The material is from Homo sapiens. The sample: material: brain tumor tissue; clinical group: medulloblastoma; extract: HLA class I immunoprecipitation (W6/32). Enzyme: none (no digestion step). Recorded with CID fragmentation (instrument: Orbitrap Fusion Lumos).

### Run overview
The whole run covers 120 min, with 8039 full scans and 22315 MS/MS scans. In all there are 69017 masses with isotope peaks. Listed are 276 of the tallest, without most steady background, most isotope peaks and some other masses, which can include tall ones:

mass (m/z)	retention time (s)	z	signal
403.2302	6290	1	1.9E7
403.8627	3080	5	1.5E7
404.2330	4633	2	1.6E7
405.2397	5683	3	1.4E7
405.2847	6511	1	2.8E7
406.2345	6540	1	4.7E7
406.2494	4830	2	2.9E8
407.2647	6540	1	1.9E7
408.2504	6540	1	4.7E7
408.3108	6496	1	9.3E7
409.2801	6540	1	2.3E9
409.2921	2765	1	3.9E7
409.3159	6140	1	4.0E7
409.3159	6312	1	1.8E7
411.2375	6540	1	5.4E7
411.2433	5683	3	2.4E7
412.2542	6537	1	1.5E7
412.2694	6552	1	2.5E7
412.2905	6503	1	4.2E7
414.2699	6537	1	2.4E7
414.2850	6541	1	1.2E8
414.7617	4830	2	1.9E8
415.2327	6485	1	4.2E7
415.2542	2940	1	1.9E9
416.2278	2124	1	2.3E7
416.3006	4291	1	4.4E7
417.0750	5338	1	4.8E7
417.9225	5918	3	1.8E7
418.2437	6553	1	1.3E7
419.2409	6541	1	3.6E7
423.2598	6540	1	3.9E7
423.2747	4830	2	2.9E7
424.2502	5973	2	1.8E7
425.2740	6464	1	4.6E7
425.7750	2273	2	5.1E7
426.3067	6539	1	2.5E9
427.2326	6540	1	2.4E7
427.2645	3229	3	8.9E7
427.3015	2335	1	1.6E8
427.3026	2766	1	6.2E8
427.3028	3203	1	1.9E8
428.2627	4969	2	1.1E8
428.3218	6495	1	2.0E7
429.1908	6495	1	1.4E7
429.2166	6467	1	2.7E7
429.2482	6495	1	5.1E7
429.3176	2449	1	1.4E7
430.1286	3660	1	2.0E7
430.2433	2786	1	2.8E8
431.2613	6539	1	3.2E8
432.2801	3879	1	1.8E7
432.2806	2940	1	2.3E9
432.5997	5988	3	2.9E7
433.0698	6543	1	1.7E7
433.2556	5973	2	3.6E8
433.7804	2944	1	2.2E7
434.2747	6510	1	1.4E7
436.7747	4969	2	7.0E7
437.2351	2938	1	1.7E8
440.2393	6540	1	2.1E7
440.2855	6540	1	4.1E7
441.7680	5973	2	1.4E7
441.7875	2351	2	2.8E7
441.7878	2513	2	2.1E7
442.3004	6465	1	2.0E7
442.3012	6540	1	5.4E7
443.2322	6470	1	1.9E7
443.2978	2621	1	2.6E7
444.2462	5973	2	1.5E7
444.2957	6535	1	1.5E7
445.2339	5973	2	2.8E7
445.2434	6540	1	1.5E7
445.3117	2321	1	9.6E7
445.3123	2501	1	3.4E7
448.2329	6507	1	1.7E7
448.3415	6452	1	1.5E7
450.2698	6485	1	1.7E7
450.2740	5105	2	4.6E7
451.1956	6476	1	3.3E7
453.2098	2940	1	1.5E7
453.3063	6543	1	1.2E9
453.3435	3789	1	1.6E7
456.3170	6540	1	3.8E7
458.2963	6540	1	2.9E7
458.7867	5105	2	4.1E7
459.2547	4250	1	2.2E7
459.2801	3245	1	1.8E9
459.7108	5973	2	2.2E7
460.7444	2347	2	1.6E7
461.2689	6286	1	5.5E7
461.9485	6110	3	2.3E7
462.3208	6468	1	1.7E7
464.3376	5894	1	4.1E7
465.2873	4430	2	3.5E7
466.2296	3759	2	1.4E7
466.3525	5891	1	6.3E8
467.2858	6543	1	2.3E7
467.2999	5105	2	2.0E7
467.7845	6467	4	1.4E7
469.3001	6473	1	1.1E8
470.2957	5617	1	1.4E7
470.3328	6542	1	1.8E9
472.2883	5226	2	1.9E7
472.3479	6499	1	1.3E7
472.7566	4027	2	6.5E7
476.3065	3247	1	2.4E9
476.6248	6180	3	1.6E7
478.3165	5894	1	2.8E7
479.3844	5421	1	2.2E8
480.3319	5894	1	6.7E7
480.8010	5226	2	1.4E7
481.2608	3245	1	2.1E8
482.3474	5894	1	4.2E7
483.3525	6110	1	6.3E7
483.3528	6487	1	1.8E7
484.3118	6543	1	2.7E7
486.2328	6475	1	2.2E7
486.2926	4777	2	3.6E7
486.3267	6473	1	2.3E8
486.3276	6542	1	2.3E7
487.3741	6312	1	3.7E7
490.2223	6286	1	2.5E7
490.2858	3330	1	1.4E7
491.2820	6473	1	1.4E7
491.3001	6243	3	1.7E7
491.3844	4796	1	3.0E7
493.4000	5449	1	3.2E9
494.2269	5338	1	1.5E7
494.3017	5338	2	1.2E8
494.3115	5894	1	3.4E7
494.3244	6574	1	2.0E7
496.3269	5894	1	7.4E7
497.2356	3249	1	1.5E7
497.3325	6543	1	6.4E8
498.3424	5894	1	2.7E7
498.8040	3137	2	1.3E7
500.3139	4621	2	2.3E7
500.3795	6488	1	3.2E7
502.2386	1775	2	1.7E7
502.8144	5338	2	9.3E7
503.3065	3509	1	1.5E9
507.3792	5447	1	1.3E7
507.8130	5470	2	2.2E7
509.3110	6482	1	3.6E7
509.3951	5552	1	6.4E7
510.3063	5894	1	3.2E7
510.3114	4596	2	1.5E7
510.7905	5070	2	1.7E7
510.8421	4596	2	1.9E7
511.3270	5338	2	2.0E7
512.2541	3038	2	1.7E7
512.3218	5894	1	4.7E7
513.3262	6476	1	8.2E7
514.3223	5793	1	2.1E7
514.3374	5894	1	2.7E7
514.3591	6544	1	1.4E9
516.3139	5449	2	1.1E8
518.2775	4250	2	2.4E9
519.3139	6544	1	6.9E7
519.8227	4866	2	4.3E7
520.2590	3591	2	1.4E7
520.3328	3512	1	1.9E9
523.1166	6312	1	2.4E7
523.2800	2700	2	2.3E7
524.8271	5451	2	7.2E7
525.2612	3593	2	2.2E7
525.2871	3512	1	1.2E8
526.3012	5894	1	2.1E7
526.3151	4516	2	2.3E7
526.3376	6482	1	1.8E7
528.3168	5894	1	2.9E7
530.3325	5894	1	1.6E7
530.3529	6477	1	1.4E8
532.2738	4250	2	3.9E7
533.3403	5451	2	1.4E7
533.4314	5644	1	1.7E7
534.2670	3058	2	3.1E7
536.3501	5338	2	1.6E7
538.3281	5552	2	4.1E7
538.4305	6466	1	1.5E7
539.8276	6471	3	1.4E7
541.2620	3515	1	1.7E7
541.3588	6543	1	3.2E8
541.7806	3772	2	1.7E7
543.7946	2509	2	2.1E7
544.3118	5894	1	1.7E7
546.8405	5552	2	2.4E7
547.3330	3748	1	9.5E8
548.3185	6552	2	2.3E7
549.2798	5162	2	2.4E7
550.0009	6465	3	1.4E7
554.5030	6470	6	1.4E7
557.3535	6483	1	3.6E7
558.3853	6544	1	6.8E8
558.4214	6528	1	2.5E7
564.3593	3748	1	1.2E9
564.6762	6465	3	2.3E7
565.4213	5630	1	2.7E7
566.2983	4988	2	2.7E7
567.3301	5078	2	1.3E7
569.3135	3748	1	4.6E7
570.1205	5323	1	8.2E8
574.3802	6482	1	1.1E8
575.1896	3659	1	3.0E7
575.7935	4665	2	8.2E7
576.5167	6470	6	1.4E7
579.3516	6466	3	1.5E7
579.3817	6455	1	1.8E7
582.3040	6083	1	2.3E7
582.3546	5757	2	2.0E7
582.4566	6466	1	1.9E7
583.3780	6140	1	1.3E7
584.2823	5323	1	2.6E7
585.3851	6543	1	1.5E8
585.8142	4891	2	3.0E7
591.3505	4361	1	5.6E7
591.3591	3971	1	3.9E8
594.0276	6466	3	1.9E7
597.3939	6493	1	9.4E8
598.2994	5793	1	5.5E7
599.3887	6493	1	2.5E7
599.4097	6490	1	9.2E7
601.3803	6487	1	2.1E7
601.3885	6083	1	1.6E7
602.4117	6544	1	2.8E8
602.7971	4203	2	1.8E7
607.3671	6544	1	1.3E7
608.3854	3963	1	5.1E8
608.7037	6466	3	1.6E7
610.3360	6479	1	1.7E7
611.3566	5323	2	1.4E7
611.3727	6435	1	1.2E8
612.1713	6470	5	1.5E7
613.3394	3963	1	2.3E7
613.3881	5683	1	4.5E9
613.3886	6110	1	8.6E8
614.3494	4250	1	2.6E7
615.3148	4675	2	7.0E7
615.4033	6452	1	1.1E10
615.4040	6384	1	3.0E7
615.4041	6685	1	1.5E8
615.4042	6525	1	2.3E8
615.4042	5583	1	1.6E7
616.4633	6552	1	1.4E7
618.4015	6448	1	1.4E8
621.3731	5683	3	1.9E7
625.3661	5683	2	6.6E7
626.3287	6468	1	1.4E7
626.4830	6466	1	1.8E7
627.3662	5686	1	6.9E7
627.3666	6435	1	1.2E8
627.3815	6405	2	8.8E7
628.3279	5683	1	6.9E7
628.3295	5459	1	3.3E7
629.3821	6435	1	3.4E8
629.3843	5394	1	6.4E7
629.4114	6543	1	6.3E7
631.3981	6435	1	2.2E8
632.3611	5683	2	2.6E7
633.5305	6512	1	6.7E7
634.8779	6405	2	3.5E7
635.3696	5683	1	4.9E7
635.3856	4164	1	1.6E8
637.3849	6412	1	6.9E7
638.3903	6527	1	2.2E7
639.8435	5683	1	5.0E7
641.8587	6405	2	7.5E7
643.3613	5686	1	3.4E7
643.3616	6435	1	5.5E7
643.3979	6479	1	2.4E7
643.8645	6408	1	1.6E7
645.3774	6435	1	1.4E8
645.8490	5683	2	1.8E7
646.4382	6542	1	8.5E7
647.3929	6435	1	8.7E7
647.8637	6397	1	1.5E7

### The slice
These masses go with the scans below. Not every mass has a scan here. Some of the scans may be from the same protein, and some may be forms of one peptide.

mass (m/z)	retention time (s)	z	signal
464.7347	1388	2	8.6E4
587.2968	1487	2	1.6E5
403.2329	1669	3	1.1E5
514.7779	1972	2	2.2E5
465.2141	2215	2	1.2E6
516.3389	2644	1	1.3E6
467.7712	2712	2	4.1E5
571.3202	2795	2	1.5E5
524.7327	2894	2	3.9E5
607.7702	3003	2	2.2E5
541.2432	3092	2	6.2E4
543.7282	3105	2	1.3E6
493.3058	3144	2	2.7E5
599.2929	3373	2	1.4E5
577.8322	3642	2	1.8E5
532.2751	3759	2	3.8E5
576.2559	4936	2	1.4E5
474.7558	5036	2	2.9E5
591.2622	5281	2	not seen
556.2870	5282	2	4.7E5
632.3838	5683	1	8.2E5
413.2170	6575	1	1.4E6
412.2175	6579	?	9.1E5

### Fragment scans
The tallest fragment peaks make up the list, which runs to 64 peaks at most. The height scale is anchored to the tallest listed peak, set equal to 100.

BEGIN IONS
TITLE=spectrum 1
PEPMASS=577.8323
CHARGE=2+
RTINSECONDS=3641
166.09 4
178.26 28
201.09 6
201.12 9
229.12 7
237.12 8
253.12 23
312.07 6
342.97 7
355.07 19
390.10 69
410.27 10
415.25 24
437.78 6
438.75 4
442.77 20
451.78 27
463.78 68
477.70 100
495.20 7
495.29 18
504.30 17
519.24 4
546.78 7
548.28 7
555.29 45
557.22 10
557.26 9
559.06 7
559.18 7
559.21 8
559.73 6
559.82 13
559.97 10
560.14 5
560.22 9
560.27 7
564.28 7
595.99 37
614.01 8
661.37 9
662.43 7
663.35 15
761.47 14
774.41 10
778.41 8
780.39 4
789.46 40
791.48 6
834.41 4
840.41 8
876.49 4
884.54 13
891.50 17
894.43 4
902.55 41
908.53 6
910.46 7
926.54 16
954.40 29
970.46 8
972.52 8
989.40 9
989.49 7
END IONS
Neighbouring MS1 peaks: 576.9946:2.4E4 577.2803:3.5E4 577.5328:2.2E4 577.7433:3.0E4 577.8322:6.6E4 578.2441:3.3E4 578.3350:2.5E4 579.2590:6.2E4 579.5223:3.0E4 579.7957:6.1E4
Fragment matches: 166.09: y1 +F, 253.12: y2 +S, 926.54: y7, 463.78: y7++, 229.12: b2 +VE, 548.28: b4 +YR, 661.37: b5 +I, 789.46: b6 +K, 902.55: b7 +I, 451.78: b7++, 495.29: b8++ +S, 908.53: y7-H2O, 884.54: b7-H2O, 442.77: b7-H2O++, 201.12: a2, 761.47: a6
Proposed peptide: VEYRIKISF
Conf.: 99%
From: Rho GDP-dissociation inhibitor 1 (ARHGDIA, P52565)

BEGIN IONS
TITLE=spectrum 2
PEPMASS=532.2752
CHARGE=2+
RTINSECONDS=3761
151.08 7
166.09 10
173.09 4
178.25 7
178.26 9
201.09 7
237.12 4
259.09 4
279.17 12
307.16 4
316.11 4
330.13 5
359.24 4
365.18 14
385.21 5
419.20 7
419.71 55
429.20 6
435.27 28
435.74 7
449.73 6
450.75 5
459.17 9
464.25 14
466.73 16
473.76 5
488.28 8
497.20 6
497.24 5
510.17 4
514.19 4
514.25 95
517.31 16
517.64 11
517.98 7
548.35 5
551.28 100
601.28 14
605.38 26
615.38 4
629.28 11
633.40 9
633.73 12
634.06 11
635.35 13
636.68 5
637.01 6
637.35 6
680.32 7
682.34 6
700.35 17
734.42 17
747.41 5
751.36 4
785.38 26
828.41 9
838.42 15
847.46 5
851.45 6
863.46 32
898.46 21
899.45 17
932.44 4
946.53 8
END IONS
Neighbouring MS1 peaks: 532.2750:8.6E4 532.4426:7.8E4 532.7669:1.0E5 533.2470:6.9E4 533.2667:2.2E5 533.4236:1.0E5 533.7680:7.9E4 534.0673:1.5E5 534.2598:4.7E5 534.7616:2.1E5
Fragment matches: 166.09: y1 +F, 279.17: y2 +L, 435.27: y3 +R, 548.35: y4 +L, 605.38: y5 +G, 734.42: y6 +E, 863.46: y7 +E, 201.09: b2 +AE, 330.13: b3 +E, 459.17: b4 +E, 629.28: b6 +GL, 785.38: b7 +R, 898.46: b8 +L, 449.73: b8++, 173.09: a2, 601.28: a6, 316.11: internal EEG, 429.20: internal EEGL
Proposed peptide: AEEEGLRLF
Conf.: 99%
From: EEIG family member 2 (EEIG2, Q5T8I3)

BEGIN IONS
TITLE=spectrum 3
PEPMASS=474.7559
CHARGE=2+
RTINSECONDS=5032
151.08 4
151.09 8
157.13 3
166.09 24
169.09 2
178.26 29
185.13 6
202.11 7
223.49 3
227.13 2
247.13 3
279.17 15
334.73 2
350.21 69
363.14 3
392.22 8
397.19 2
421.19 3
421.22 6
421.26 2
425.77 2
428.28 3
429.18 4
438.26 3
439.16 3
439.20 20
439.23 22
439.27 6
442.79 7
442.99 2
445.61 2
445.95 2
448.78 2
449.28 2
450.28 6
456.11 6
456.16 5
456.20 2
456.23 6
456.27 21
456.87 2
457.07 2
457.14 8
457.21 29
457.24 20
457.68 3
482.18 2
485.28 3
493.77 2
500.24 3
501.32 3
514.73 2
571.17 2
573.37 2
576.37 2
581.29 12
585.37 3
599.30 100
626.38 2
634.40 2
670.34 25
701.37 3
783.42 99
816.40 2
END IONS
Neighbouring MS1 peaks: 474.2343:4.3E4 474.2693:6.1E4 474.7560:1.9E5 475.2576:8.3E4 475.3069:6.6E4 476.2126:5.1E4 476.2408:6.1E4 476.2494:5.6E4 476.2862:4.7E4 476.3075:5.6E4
Fragment matches: 166.09: y1 +F, 279.17: y2 +L, 350.21: y3 +A, 449.28: y4 +V, 500.24: b4, 599.30: b5 +V, 670.34: b6 +A, 783.42: b7 +L, 581.29: b5-H2O, 157.13: internal AL-CO, 185.13: internal AL
Proposed peptide: EEQLVALF
Conf.: 98%
From: cAMP-dependent protein kinase type II-beta regulatory subunit (PRKAR2B, P31323)

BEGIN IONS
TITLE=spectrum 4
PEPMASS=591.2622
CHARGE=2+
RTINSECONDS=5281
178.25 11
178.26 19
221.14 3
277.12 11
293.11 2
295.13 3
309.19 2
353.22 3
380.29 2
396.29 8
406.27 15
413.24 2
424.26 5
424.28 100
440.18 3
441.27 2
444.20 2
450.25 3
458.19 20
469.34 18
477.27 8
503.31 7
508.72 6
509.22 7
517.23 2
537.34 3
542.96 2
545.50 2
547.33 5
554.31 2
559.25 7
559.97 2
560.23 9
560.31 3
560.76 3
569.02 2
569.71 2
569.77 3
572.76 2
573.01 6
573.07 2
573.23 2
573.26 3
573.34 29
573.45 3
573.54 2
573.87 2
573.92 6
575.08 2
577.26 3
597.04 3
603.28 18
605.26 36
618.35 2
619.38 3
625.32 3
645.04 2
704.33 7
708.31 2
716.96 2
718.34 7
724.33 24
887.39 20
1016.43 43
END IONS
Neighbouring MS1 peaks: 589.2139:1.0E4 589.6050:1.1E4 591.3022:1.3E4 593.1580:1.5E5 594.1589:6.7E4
Fragment matches: 295.13: y2 +EF, 458.19: y3 +Y, 605.26: y4 +F, 718.34: y5 +I, 577.26: b5, 724.33: b6 +F, 887.39: b7 +Y, 1016.43: b8 +E, 277.12: y2-H2O, 440.18: y3-H2O, 559.25: b5-H2O, 560.23: b5-NH3
Proposed peptide: QYDGIFYEF
Conf.: 99%
From: Protein NipSnap homolog 3A (NIPSNAP3A, Q9UFN0)

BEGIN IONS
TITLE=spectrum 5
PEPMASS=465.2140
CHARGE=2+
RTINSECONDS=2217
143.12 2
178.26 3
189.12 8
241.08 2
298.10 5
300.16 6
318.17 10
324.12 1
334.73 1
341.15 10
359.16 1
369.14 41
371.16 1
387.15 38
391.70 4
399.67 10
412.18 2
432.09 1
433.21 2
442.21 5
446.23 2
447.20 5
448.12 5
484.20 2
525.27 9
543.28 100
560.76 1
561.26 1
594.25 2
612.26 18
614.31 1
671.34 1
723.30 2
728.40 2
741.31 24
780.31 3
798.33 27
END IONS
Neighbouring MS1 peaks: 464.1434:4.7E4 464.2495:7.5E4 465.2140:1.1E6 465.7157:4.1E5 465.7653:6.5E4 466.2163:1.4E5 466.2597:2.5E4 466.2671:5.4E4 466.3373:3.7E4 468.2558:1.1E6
Fragment matches: 189.12: y2 +GI, 318.17: y3 +E, 446.23: y4 +Q, 543.28: y5 +P, 614.31: y6 +A, 671.34: y7 +G, 387.15: b4, 484.20: b5 +P, 612.26: b6 +Q, 741.31: b7 +E, 798.33: b8 +G, 300.16: y3-H2O, 525.27: y5-H2O, 241.08: b2-H2O, 298.10: b3-H2O, 369.14: b4-H2O, 594.25: b6-H2O, 723.30: b7-H2O, 780.31: b8-H2O, 359.16: a4, 412.18: internal PQEG
Proposed peptide: EEGAPQEGI
Conf.: 99%
From: Alpha-synuclein (SNCA, P37840)

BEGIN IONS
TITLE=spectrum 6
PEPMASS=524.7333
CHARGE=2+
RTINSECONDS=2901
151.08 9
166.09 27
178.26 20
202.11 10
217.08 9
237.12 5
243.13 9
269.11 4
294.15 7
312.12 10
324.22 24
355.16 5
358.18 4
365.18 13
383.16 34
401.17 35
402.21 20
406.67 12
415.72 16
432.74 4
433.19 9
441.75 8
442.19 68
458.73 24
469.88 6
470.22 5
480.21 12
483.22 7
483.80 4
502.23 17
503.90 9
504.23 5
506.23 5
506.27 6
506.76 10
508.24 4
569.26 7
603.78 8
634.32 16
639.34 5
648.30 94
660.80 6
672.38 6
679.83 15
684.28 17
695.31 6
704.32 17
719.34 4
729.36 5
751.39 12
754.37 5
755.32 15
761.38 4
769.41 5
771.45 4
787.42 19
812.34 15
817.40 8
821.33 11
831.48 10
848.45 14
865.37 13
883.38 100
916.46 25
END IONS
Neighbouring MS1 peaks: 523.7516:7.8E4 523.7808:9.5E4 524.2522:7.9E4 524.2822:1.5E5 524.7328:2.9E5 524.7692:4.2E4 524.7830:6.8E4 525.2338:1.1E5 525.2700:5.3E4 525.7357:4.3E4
Fragment matches: 166.09: y1 +F, 237.12: y2 +A, 294.15: y3 +G, 365.18: y4 +A, 480.21: y5 +D, 648.30: y7 +PA, 719.34: y8 +A, 401.17: b4, 569.26: b6 +PA, 684.28: b7 +D, 755.32: b8 +A, 812.34: b9 +G, 883.38: b10 +A, 312.12: b3-H2O, 383.16: b4-H2O, 865.37: b10-H2O, 355.16: internal APAD, 483.22: internal PADAGA
Proposed peptide: EEAAPADAGAF
Conf.: 99%
From: cAMP-dependent protein kinase type II-beta regulatory subunit (PRKAR2B, P31323)

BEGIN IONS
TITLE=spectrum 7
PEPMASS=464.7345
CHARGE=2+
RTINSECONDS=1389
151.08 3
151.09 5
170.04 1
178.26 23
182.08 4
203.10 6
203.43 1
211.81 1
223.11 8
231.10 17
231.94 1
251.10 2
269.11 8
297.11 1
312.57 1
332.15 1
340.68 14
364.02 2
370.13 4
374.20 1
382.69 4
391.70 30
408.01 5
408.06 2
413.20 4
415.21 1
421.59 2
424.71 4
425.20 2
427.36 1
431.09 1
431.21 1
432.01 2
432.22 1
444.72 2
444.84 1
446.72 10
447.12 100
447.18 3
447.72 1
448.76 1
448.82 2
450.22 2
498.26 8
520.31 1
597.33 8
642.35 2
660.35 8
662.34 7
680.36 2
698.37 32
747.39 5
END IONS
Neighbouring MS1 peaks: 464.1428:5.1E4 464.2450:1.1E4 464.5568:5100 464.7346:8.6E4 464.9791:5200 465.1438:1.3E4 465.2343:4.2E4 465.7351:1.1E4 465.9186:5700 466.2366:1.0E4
Fragment matches: 182.08: y1 +Y, 269.11: y2 +S, 498.26: y4 +TK, 597.33: y5 +V, 698.37: y6 +T, 231.10: b2 +TE, 332.15: b3 +T, 431.21: b4 +V, 660.35: b6 +TK, 747.39: b7 +S, 374.20: b7++, 251.10: y2-H2O, 680.36: y6-H2O, 340.68: y6-H2O++, 413.20: b4-H2O, 642.35: b6-H2O, 203.10: a2
Proposed peptide: TETVTKSY
Conf.: 99%
From: Caldesmon (CALD1, Q05682)

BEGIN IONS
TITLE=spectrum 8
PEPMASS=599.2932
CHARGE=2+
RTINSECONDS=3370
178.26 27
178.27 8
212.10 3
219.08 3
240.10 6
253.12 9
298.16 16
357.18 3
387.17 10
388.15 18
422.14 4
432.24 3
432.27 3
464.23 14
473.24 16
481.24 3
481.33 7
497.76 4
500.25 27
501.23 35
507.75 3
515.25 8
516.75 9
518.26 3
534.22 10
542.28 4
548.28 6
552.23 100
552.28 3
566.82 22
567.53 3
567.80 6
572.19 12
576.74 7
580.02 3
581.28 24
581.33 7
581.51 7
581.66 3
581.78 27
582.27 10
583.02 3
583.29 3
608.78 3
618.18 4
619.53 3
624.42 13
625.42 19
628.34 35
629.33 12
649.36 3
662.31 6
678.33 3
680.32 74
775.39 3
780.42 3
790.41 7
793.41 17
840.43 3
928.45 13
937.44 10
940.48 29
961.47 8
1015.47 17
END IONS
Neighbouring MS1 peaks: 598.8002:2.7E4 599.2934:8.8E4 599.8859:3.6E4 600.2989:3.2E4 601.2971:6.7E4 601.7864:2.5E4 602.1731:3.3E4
Fragment matches: 253.12: y2 +SF, 552.23: y5 +PSD, 680.32: y6 +K, 793.41: y7 +L, 940.48: y8 +F, 518.26: b4, 473.24: b8++, 516.75: b9++ +S, 534.22: y5-H2O, 662.31: y6-H2O, 240.10: b2-H2O, 387.17: b3-H2O, 388.15: b3-NH3, 500.25: b4-H2O, 501.23: b4-NH3, 628.34: b5-H2O, 629.33: b5-NH3, 928.45: b8-NH3, 464.23: b8-H2O++, 1015.47: b9-NH3, 507.75: b9-H2O++
Proposed peptide: QEFLKPSDSF
Conf.: 99%
From: N-alpha-acetyltransferase 38, NatC auxiliary subunit (NAA38, Q9BRA0)

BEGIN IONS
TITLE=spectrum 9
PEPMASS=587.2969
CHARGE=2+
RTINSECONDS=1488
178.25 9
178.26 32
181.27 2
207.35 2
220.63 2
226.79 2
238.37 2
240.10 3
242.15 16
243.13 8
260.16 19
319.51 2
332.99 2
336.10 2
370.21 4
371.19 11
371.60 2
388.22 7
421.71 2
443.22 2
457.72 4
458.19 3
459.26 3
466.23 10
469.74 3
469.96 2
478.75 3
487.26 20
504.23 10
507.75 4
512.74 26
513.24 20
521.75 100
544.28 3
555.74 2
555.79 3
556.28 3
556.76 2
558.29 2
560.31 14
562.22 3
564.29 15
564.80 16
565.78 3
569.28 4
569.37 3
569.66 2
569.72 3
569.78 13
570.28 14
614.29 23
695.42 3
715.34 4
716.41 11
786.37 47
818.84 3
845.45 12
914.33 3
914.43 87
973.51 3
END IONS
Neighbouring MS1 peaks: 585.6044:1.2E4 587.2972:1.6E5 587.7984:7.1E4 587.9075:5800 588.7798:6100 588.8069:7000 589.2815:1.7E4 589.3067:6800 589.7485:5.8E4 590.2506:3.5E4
Fragment matches: 260.16: y2 +QL, 388.22: y3 +Q, 459.26: y4 +A, 560.31: y5 +T, 716.41: y6 +R, 845.45: y7 +E, 973.51: y8 +Q, 487.26: y8++, 458.19: b4, 614.29: b5 +R, 715.34: b6 +T, 786.37: b7 +A, 914.43: b8 +Q, 457.72: b8++, 521.75: b9++ +Q, 242.15: y2-H2O, 243.13: y2-NH3, 370.21: y3-H2O, 371.19: y3-NH3, 478.75: y8-NH3++, 512.74: b9-H2O++, 513.24: b9-NH3++
Proposed peptide: AEQERTAQQL
Conf.: 99%
From: Nuclear mitotic apparatus protein 1 (NUMA1, Q14980)

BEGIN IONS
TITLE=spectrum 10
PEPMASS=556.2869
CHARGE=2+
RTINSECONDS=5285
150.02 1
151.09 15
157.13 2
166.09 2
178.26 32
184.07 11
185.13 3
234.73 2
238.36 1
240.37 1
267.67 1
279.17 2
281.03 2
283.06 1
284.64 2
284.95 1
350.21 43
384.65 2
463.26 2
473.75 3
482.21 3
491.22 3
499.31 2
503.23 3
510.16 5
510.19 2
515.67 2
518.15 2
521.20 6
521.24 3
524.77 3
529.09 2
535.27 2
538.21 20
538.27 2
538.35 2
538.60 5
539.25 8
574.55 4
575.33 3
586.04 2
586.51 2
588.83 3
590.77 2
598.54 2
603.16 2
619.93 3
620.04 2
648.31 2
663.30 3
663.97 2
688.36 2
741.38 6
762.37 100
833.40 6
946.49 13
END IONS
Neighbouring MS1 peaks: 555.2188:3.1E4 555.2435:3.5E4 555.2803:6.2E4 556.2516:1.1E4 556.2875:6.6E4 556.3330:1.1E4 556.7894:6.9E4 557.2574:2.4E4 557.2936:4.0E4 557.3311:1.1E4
Against scan 3, the neutral mass is about 163.06 Da heavier. The peaks in common include that scan's y1, y2 and y3. Shifted by that mass: that scan's b4 to 663.30 (b5 here), b5 to 762.37 (b6 here), b6 to 833.40 (b7 here), b7 to 946.49 (b8 here).
Fragment matches: 166.09: y1 +F, 279.17: y2 +L, 350.21: y3 +A, 663.30: b5, 762.37: b6 +V, 833.40: b7 +A, 946.49: b8 +L, 157.13: internal AL-CO, 185.13: internal AL
Proposed peptide: YEEQLVALF
Conf.: 98%
From: cAMP-dependent protein kinase type II-beta regulatory subunit (PRKAR2B, P31323)

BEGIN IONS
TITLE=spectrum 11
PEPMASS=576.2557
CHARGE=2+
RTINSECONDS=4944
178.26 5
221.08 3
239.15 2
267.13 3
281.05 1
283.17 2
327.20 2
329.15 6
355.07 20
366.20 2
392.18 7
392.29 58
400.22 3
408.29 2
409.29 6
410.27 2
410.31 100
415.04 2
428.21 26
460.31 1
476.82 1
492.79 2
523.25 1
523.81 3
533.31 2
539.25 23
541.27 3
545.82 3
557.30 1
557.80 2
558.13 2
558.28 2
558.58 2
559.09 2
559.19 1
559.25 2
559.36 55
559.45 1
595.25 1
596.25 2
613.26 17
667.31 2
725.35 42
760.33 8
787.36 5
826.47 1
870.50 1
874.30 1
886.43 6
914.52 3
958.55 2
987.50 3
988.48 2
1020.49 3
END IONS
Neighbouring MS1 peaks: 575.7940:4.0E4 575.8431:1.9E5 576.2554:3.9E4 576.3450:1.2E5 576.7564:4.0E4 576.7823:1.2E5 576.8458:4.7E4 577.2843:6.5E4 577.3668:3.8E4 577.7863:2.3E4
Fragment matches: 392.18: y3 +PEF, 539.25: y4 +F, 667.31: y5 +Q, 613.26: b5, 760.33: b6 +F, 595.25: b5-H2O
Proposed peptide: GYTYQFPEF
Conf.: 90%
From: RNA-binding protein Musashi homolog 1 (MSI1, O43347)

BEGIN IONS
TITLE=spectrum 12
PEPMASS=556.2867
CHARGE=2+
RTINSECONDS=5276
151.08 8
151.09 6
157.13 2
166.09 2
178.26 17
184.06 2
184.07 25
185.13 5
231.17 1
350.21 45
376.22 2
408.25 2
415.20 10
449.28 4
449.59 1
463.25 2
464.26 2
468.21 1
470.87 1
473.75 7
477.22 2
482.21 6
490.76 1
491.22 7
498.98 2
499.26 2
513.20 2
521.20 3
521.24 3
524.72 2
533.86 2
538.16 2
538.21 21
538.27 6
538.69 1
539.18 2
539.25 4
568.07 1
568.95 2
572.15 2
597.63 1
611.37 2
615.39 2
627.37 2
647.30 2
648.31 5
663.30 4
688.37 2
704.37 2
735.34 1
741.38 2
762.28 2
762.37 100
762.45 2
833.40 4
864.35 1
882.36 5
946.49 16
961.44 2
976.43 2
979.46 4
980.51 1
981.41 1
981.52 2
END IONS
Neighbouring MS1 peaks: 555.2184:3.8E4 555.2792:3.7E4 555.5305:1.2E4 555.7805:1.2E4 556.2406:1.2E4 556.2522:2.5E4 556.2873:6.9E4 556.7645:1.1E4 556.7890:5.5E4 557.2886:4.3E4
Same precursor as scan 10 and at about the same time. The peaks in common include that scan's b5, b6, b7, b8, y1 and y3.
Fragment matches: 166.09: y1 +F, 350.21: y3 +AL, 449.28: y4 +V, 663.30: b5, 762.37: b6 +V, 833.40: b7 +A, 946.49: b8 +L, 157.13: internal AL-CO, 185.13: internal AL
Proposed peptide: YEEQLVALF
Conf.: 99%
From: cAMP-dependent protein kinase type II-beta regulatory subunit (PRKAR2B, P31323)

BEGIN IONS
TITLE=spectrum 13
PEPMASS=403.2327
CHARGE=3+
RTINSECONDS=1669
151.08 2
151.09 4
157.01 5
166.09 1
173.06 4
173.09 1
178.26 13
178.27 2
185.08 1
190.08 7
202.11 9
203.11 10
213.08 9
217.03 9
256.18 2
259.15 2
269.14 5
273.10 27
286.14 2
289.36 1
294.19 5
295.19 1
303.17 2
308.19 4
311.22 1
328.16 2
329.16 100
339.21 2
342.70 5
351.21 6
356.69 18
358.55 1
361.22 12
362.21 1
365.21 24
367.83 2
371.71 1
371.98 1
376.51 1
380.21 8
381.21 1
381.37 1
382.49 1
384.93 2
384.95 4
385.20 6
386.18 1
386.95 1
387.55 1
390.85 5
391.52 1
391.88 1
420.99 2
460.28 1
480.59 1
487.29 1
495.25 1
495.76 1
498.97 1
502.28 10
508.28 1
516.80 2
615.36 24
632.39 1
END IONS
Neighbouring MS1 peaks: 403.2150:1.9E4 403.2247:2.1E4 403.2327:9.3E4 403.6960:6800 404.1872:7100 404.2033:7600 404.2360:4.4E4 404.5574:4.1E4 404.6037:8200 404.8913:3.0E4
Fragment matches: no ion series assigned
Proposed peptide: none found

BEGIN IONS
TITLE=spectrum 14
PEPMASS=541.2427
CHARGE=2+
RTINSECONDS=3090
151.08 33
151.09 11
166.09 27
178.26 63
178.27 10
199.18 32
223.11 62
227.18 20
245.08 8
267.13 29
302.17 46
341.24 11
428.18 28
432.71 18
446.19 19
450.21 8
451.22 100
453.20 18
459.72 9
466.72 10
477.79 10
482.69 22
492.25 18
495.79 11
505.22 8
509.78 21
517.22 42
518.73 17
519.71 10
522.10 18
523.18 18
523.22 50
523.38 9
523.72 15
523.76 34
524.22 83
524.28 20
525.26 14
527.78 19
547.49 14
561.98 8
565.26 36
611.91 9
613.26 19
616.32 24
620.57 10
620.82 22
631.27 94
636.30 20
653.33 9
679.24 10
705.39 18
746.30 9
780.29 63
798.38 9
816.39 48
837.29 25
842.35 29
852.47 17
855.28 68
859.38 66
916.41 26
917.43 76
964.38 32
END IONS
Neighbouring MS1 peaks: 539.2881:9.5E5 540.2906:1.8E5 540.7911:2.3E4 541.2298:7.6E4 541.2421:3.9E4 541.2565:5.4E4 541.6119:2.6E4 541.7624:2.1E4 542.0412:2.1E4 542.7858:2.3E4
Fragment matches: 166.09: y1 +F, 223.11: y2 +G, 451.22: y4 +DI, 565.26: y5 +N, 636.30: y6 +A, 446.19: b4, 517.22: b5 +A, 631.27: b6 +N, 746.30: b7 +D, 859.38: b8 +I, 916.41: b9 +G, 428.18: b4-H2O, 613.26: b6-H2O, 842.35: b8-NH3
Proposed peptide: TESQANDIGF
Conf.: 99%
From: A-kinase anchor protein 12 (AKAP12, Q02952)

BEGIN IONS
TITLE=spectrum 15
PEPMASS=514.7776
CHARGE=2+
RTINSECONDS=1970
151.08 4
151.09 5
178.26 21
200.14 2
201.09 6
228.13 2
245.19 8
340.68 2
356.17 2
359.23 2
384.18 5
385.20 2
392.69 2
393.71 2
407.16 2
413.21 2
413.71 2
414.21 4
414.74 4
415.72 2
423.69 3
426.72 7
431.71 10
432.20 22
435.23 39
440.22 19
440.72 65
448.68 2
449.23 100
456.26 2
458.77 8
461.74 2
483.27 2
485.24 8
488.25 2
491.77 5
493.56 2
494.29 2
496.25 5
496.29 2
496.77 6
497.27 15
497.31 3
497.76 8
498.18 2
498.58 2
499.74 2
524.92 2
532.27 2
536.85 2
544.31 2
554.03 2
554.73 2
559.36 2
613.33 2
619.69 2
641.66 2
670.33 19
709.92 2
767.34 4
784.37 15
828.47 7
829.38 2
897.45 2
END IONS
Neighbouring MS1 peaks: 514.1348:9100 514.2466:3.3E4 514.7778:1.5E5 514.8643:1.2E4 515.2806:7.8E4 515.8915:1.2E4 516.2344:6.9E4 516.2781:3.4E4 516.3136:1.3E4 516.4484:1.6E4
Fragment matches: 245.19: y2 +LL, 359.23: y3 +N, 544.31: y5 +GQ, 828.47: y7 +QR, 414.74: y7++, 201.09: b2 +AE, 485.24: b4 +QR, 670.33: b6 +GQ, 784.37: b7 +N, 392.69: b7++, 897.45: b8 +L, 449.23: b8++, 767.34: b7-NH3, 384.18: b7-NH3++, 440.22: b8-H2O++, 440.72: b8-NH3++, 200.14: internal NL-CO, 228.13: internal NL, 413.21: internal GQNL
Proposed peptide: AEQRGQNLL
Conf.: 99%
From: Nucleoprotein TPR (TPR, P12270)

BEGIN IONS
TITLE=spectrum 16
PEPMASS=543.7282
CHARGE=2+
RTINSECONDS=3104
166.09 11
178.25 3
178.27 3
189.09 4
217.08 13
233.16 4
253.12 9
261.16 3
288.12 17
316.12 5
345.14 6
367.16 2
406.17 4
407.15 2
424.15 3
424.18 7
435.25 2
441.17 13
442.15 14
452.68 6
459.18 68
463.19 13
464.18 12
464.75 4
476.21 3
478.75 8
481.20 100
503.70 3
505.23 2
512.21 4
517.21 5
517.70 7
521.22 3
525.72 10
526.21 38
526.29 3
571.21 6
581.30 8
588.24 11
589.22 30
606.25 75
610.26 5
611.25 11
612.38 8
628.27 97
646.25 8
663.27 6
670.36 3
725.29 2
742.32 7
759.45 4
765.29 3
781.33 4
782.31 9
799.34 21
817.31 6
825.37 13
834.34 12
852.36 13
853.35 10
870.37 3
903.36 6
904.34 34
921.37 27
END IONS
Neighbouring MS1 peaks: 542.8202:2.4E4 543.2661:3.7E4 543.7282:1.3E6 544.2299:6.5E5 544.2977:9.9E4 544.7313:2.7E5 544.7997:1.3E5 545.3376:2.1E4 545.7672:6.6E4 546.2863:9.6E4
Fragment matches: 166.09: y1 +F, 253.12: y2 +S, 367.16: y3 +N, 424.18: y4 +G, 481.20: y5 +G, 628.27: y6 +F, 742.32: y7 +N, 799.34: y8 +G, 870.37: y9 +A, 217.08: b2 +SE, 288.12: b3 +A, 345.14: b4 +G, 459.18: b5 +N, 606.25: b6 +F, 663.27: b7 +G, 834.34: b9 +GN, 921.37: b10 +S, 406.17: y4-H2O, 407.15: y4-NH3, 463.19: y5-H2O, 464.18: y5-NH3, 610.26: y6-H2O, 611.25: y6-NH3, 725.29: y7-NH3, 781.33: y8-H2O, 782.31: y8-NH3, 852.36: y9-H2O, 853.35: y9-NH3, 441.17: b5-H2O, 442.15: b5-NH3, 588.24: b6-H2O, 589.22: b6-NH3, 646.25: b7-NH3, 817.31: b9-NH3, 903.36: b10-H2O, 904.34: b10-NH3, 189.09: a2, 316.12: internal GGNS
Proposed peptide: SEAGNFGGNSF
Conf.: 99%
From: Replication protein A 32 kDa subunit (RPA2, P15927)

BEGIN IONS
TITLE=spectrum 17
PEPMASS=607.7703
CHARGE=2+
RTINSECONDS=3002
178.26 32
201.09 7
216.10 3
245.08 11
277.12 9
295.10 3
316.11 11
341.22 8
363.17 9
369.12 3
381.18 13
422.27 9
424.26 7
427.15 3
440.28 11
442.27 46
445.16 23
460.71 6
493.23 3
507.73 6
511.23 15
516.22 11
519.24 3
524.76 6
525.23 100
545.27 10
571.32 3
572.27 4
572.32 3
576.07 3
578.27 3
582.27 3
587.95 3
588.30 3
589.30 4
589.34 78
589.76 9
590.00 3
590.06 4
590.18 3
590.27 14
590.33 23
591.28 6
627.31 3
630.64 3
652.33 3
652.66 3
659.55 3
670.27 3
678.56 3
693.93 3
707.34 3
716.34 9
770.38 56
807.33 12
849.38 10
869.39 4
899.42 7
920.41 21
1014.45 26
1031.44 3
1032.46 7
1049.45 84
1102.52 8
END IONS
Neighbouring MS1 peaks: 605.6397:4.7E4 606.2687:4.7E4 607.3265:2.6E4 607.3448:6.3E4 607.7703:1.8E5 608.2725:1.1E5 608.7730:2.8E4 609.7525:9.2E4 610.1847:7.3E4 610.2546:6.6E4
Fragment matches: 545.27: y4, 770.38: y6 +PQ, 899.42: y7 +E, 1014.45: y8 +D, 507.73: y8++, 201.09: b2 +AE, 316.11: b3 +D, 445.16: b4 +E, 670.27: b6 +PQ, 807.33: b7 +H, 920.41: b8 +L, 460.71: b8++, 1049.45: b9 +E, 525.23: b9++, 277.12: y2-H2O, 427.15: b4-H2O, 1031.44: b9-H2O, 516.22: b9-H2O++, 245.08: internal ED
Proposed peptide: AEDEPQHLEF
Conf.: 99%
From: WD repeat-containing protein 47 (WDR47, O94967)

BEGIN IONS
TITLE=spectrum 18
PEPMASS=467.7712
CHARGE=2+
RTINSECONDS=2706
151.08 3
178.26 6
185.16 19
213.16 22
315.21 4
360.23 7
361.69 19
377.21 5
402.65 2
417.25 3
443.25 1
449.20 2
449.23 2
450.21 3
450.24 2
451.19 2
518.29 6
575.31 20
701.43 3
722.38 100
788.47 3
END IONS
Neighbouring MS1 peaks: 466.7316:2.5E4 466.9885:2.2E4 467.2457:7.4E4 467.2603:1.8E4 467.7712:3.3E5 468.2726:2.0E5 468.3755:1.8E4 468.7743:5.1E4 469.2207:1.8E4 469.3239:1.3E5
Fragment matches: 518.29: y6, 575.31: y7 +G, 722.38: y8 +F, 361.69: y8++, 213.16: b2 +VL, 360.23: b3 +F, 417.25: b4 +G, 701.43: b7 +GKV, 788.47: b8 +S, 185.16: a2
Proposed peptide: VLFGGKVSGA
Conf.: 99%
From: Sphingosine-1-phosphate transporter MFSD2B (MFSD2B, A6NFX1)

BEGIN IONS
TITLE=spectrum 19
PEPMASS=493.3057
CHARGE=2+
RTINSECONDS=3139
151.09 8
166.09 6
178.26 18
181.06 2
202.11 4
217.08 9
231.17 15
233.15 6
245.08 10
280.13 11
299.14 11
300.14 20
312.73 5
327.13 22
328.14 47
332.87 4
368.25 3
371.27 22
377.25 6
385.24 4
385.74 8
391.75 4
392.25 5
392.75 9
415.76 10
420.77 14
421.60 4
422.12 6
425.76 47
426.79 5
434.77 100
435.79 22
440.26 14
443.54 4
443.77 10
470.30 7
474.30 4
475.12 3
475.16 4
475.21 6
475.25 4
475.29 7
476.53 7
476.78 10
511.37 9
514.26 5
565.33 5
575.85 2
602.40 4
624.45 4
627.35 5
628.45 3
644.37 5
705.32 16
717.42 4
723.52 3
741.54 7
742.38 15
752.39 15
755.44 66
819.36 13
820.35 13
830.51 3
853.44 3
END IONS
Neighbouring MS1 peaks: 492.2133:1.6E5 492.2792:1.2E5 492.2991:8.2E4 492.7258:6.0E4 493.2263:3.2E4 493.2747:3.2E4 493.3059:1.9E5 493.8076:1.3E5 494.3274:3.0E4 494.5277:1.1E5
Fragment matches: 231.17: y2 +IV, 628.45: y5 +RLK, 741.54: y6 +I, 371.27: y6++, 435.79: y7++ +E, 245.08: b2 +DE, 514.26: b4 +IR, 627.35: b5 +L, 755.44: b6 +K, 434.77: b7++ +I, 426.79: y7-H2O++, 425.76: b7-H2O++, 217.08: a2, 511.37: internal IRLK
Proposed peptide: DEIRLKIV
Conf.: 99%
From: DNA-directed RNA polymerase II subunit RPB7 (POLR2G, P62487)

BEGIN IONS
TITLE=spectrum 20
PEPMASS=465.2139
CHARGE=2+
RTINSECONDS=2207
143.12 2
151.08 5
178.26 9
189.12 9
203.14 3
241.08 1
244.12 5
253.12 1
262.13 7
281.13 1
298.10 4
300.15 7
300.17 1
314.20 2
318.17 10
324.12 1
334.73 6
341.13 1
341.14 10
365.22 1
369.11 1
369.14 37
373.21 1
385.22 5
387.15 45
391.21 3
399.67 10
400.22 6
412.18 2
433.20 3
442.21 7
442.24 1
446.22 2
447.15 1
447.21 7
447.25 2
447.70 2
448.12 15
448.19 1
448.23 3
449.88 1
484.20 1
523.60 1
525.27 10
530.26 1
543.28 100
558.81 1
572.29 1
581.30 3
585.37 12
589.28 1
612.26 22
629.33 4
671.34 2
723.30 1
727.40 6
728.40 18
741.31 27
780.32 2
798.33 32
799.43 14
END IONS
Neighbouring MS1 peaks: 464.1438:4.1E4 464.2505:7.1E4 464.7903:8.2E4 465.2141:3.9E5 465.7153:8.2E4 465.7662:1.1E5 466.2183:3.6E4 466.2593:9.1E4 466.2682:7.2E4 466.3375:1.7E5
Same precursor as scan 5 and at about the same time. Shared peaks include scan 5's b6, b7, b8, y2, y3, y4, y5 and y7.
Fragment matches: 189.12: y2 +GI, 318.17: y3 +E, 446.22: y4 +Q, 543.28: y5 +P, 671.34: y7 +GA, 387.15: b4, 484.20: b5 +P, 612.26: b6 +Q, 741.31: b7 +E, 798.33: b8 +G, 300.15: y3-H2O, 525.27: y5-H2O, 241.08: b2-H2O, 298.10: b3-H2O, 369.14: b4-H2O, 723.30: b7-H2O, 780.32: b8-H2O, 412.18: internal PQEG
Proposed peptide: EEGAPQEGI
Conf.: 99%
From: Alpha-synuclein (SNCA, P37840)

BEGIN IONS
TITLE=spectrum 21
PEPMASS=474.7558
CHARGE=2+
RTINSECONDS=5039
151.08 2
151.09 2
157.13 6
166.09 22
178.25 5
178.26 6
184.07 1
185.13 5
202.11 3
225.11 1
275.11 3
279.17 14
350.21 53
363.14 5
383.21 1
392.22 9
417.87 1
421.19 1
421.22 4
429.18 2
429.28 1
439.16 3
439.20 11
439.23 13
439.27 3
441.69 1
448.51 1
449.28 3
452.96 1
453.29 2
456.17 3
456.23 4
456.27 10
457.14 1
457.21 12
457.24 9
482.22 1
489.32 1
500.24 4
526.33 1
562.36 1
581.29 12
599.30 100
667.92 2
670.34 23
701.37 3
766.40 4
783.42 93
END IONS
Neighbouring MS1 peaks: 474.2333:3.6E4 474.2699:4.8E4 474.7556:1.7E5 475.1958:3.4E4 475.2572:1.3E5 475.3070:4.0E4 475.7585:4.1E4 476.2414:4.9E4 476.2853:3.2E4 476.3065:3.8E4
Same precursor as scan 3 and at about the same time. Recurring here: scan 3's b4, b5, b6, b7, y1, y2, y3 and y4.
Fragment matches: 166.09: y1 +F, 279.17: y2 +L, 350.21: y3 +A, 449.28: y4 +V, 562.36: y5 +L, 500.24: b4, 599.30: b5 +V, 670.34: b6 +A, 783.42: b7 +L, 482.22: b4-H2O, 581.29: b5-H2O, 766.40: b7-NH3, 157.13: internal AL-CO, 185.13: internal AL
Proposed peptide: EEQLVALF
Conf.: 99%
From: cAMP-dependent protein kinase type II-beta regulatory subunit (PRKAR2B, P31323)

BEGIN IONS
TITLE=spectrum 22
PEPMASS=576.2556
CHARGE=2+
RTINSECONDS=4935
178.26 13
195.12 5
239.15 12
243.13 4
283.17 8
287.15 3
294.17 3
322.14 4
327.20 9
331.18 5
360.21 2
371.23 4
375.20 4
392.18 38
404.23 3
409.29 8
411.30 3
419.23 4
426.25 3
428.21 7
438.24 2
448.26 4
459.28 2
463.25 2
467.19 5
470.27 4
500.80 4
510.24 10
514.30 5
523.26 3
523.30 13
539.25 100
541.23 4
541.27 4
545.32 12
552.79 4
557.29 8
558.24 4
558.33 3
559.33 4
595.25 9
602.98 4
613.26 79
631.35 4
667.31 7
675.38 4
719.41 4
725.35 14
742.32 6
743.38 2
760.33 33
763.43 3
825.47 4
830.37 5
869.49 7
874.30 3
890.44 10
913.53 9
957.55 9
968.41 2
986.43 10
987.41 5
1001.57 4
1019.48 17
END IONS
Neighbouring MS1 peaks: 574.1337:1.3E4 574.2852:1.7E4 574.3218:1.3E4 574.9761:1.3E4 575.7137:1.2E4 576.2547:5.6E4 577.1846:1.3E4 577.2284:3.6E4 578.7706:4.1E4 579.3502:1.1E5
The same precursor as scan 11 and at about the same time. Shared peaks include scan 11's b5, b6, y3, y4 and y5.
Fragment matches: 392.18: y3 +PEF, 539.25: y4 +F, 667.31: y5 +Q, 830.37: y6 +Y, 322.14: b3 +GYT, 613.26: b5 +YQ, 760.33: b6 +F, 986.43: b8 +PE, 467.19: b4-H2O, 595.25: b5-H2O, 742.32: b6-H2O, 968.41: b8-H2O
Proposed peptide: GYTYQFPEF
Conf.: 99%
From: RNA-binding protein Musashi homolog 1 (MSI1, O43347)

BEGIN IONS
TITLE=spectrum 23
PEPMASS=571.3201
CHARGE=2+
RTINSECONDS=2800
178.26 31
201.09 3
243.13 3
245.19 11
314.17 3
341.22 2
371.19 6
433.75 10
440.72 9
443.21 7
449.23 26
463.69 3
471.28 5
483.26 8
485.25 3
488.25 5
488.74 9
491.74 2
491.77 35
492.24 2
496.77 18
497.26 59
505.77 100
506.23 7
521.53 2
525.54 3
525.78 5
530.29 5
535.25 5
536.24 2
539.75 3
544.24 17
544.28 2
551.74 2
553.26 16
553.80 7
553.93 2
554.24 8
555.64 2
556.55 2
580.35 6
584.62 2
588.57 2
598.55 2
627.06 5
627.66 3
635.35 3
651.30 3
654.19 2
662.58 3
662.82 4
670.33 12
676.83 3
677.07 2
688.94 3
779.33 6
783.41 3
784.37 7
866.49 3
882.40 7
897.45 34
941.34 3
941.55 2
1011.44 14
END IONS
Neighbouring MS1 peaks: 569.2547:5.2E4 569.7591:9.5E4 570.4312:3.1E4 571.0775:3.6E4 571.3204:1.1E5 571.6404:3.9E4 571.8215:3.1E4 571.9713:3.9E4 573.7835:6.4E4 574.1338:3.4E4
Compared with scan 15, the neutral mass is about 113.09 Da heavier. The peaks in common include scan 15's b2, b4, b6, b7, b8, b8++ and y2. Moved by the same mass, divided by the ion's charge: that scan's y7 to 941.55 (y8 here), y7++ to 471.28 (y8++ here).
Fragment matches: 245.19: y2 +LL, 941.55: y8, 471.28: y8++, 201.09: b2 +AE, 485.25: b4 +QR, 670.33: b6 +GQ, 784.37: b7 +N, 897.45: b8 +L, 449.23: b8++, 505.77: b9++ +L, 440.72: b8-NH3++, 496.77: b9-H2O++, 497.26: b9-NH3++, 341.22: internal NLL
Proposed peptide: AEQRGQNLLL
Conf.: 99%
From: Nucleoprotein TPR (TPR, P12270)

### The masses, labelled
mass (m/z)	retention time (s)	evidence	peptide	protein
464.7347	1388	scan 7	TETVTKSY	CALD1
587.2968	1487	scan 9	AEQERTAQQL	NUMA1
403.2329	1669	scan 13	unassigned	-
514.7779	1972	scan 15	AEQRGQNLL	TPR
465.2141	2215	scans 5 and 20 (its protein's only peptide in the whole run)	EEGAPQEGI	SNCA (rests on one peptide)
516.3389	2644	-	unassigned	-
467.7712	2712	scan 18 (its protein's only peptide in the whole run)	VLFGGKVSGA	MFSD2B (rests on one peptide)
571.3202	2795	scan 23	AEQRGQNLLL	TPR
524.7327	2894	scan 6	EEAAPADAGAF	PRKAR2B
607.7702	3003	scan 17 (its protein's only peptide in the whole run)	AEDEPQHLEF	WDR47 (rests on one peptide)
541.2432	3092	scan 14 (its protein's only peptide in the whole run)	TESQANDIGF	AKAP12 (rests on one peptide)
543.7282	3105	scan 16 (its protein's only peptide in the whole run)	SEAGNFGGNSF	RPA2 (rests on one peptide)
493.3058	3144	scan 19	DEIRLKIV	POLR2G
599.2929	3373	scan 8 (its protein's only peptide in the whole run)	QEFLKPSDSF	NAA38 (rests on one peptide)
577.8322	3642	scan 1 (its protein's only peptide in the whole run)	VEYRIKISF	ARHGDIA (rests on one peptide)
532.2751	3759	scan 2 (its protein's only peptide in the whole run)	AEEEGLRLF	EEIG2 (rests on one peptide)
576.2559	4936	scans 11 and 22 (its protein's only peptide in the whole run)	GYTYQFPEF	MSI1 (rests on one peptide)
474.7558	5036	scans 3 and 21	EEQLVALF	PRKAR2B
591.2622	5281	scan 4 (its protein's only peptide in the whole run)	QYDGIFYEF	NIPSNAP3A (rests on one peptide)
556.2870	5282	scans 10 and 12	YEEQLVALF	PRKAR2B
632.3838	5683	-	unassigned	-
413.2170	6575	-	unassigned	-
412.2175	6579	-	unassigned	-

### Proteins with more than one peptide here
- Scans 3, 6, 10, 12 and 21: 3 peptides of cAMP-dependent protein kinase type II-beta regulatory subunit (PRKAR2B, P31323). These scans cover residues 91-101 and 399-407 of its 418 residues.
- Scans 15 and 23: 2 peptides of Nucleoprotein TPR (TPR, P12270). These scans cover residues 807-816 of its 2363 residues.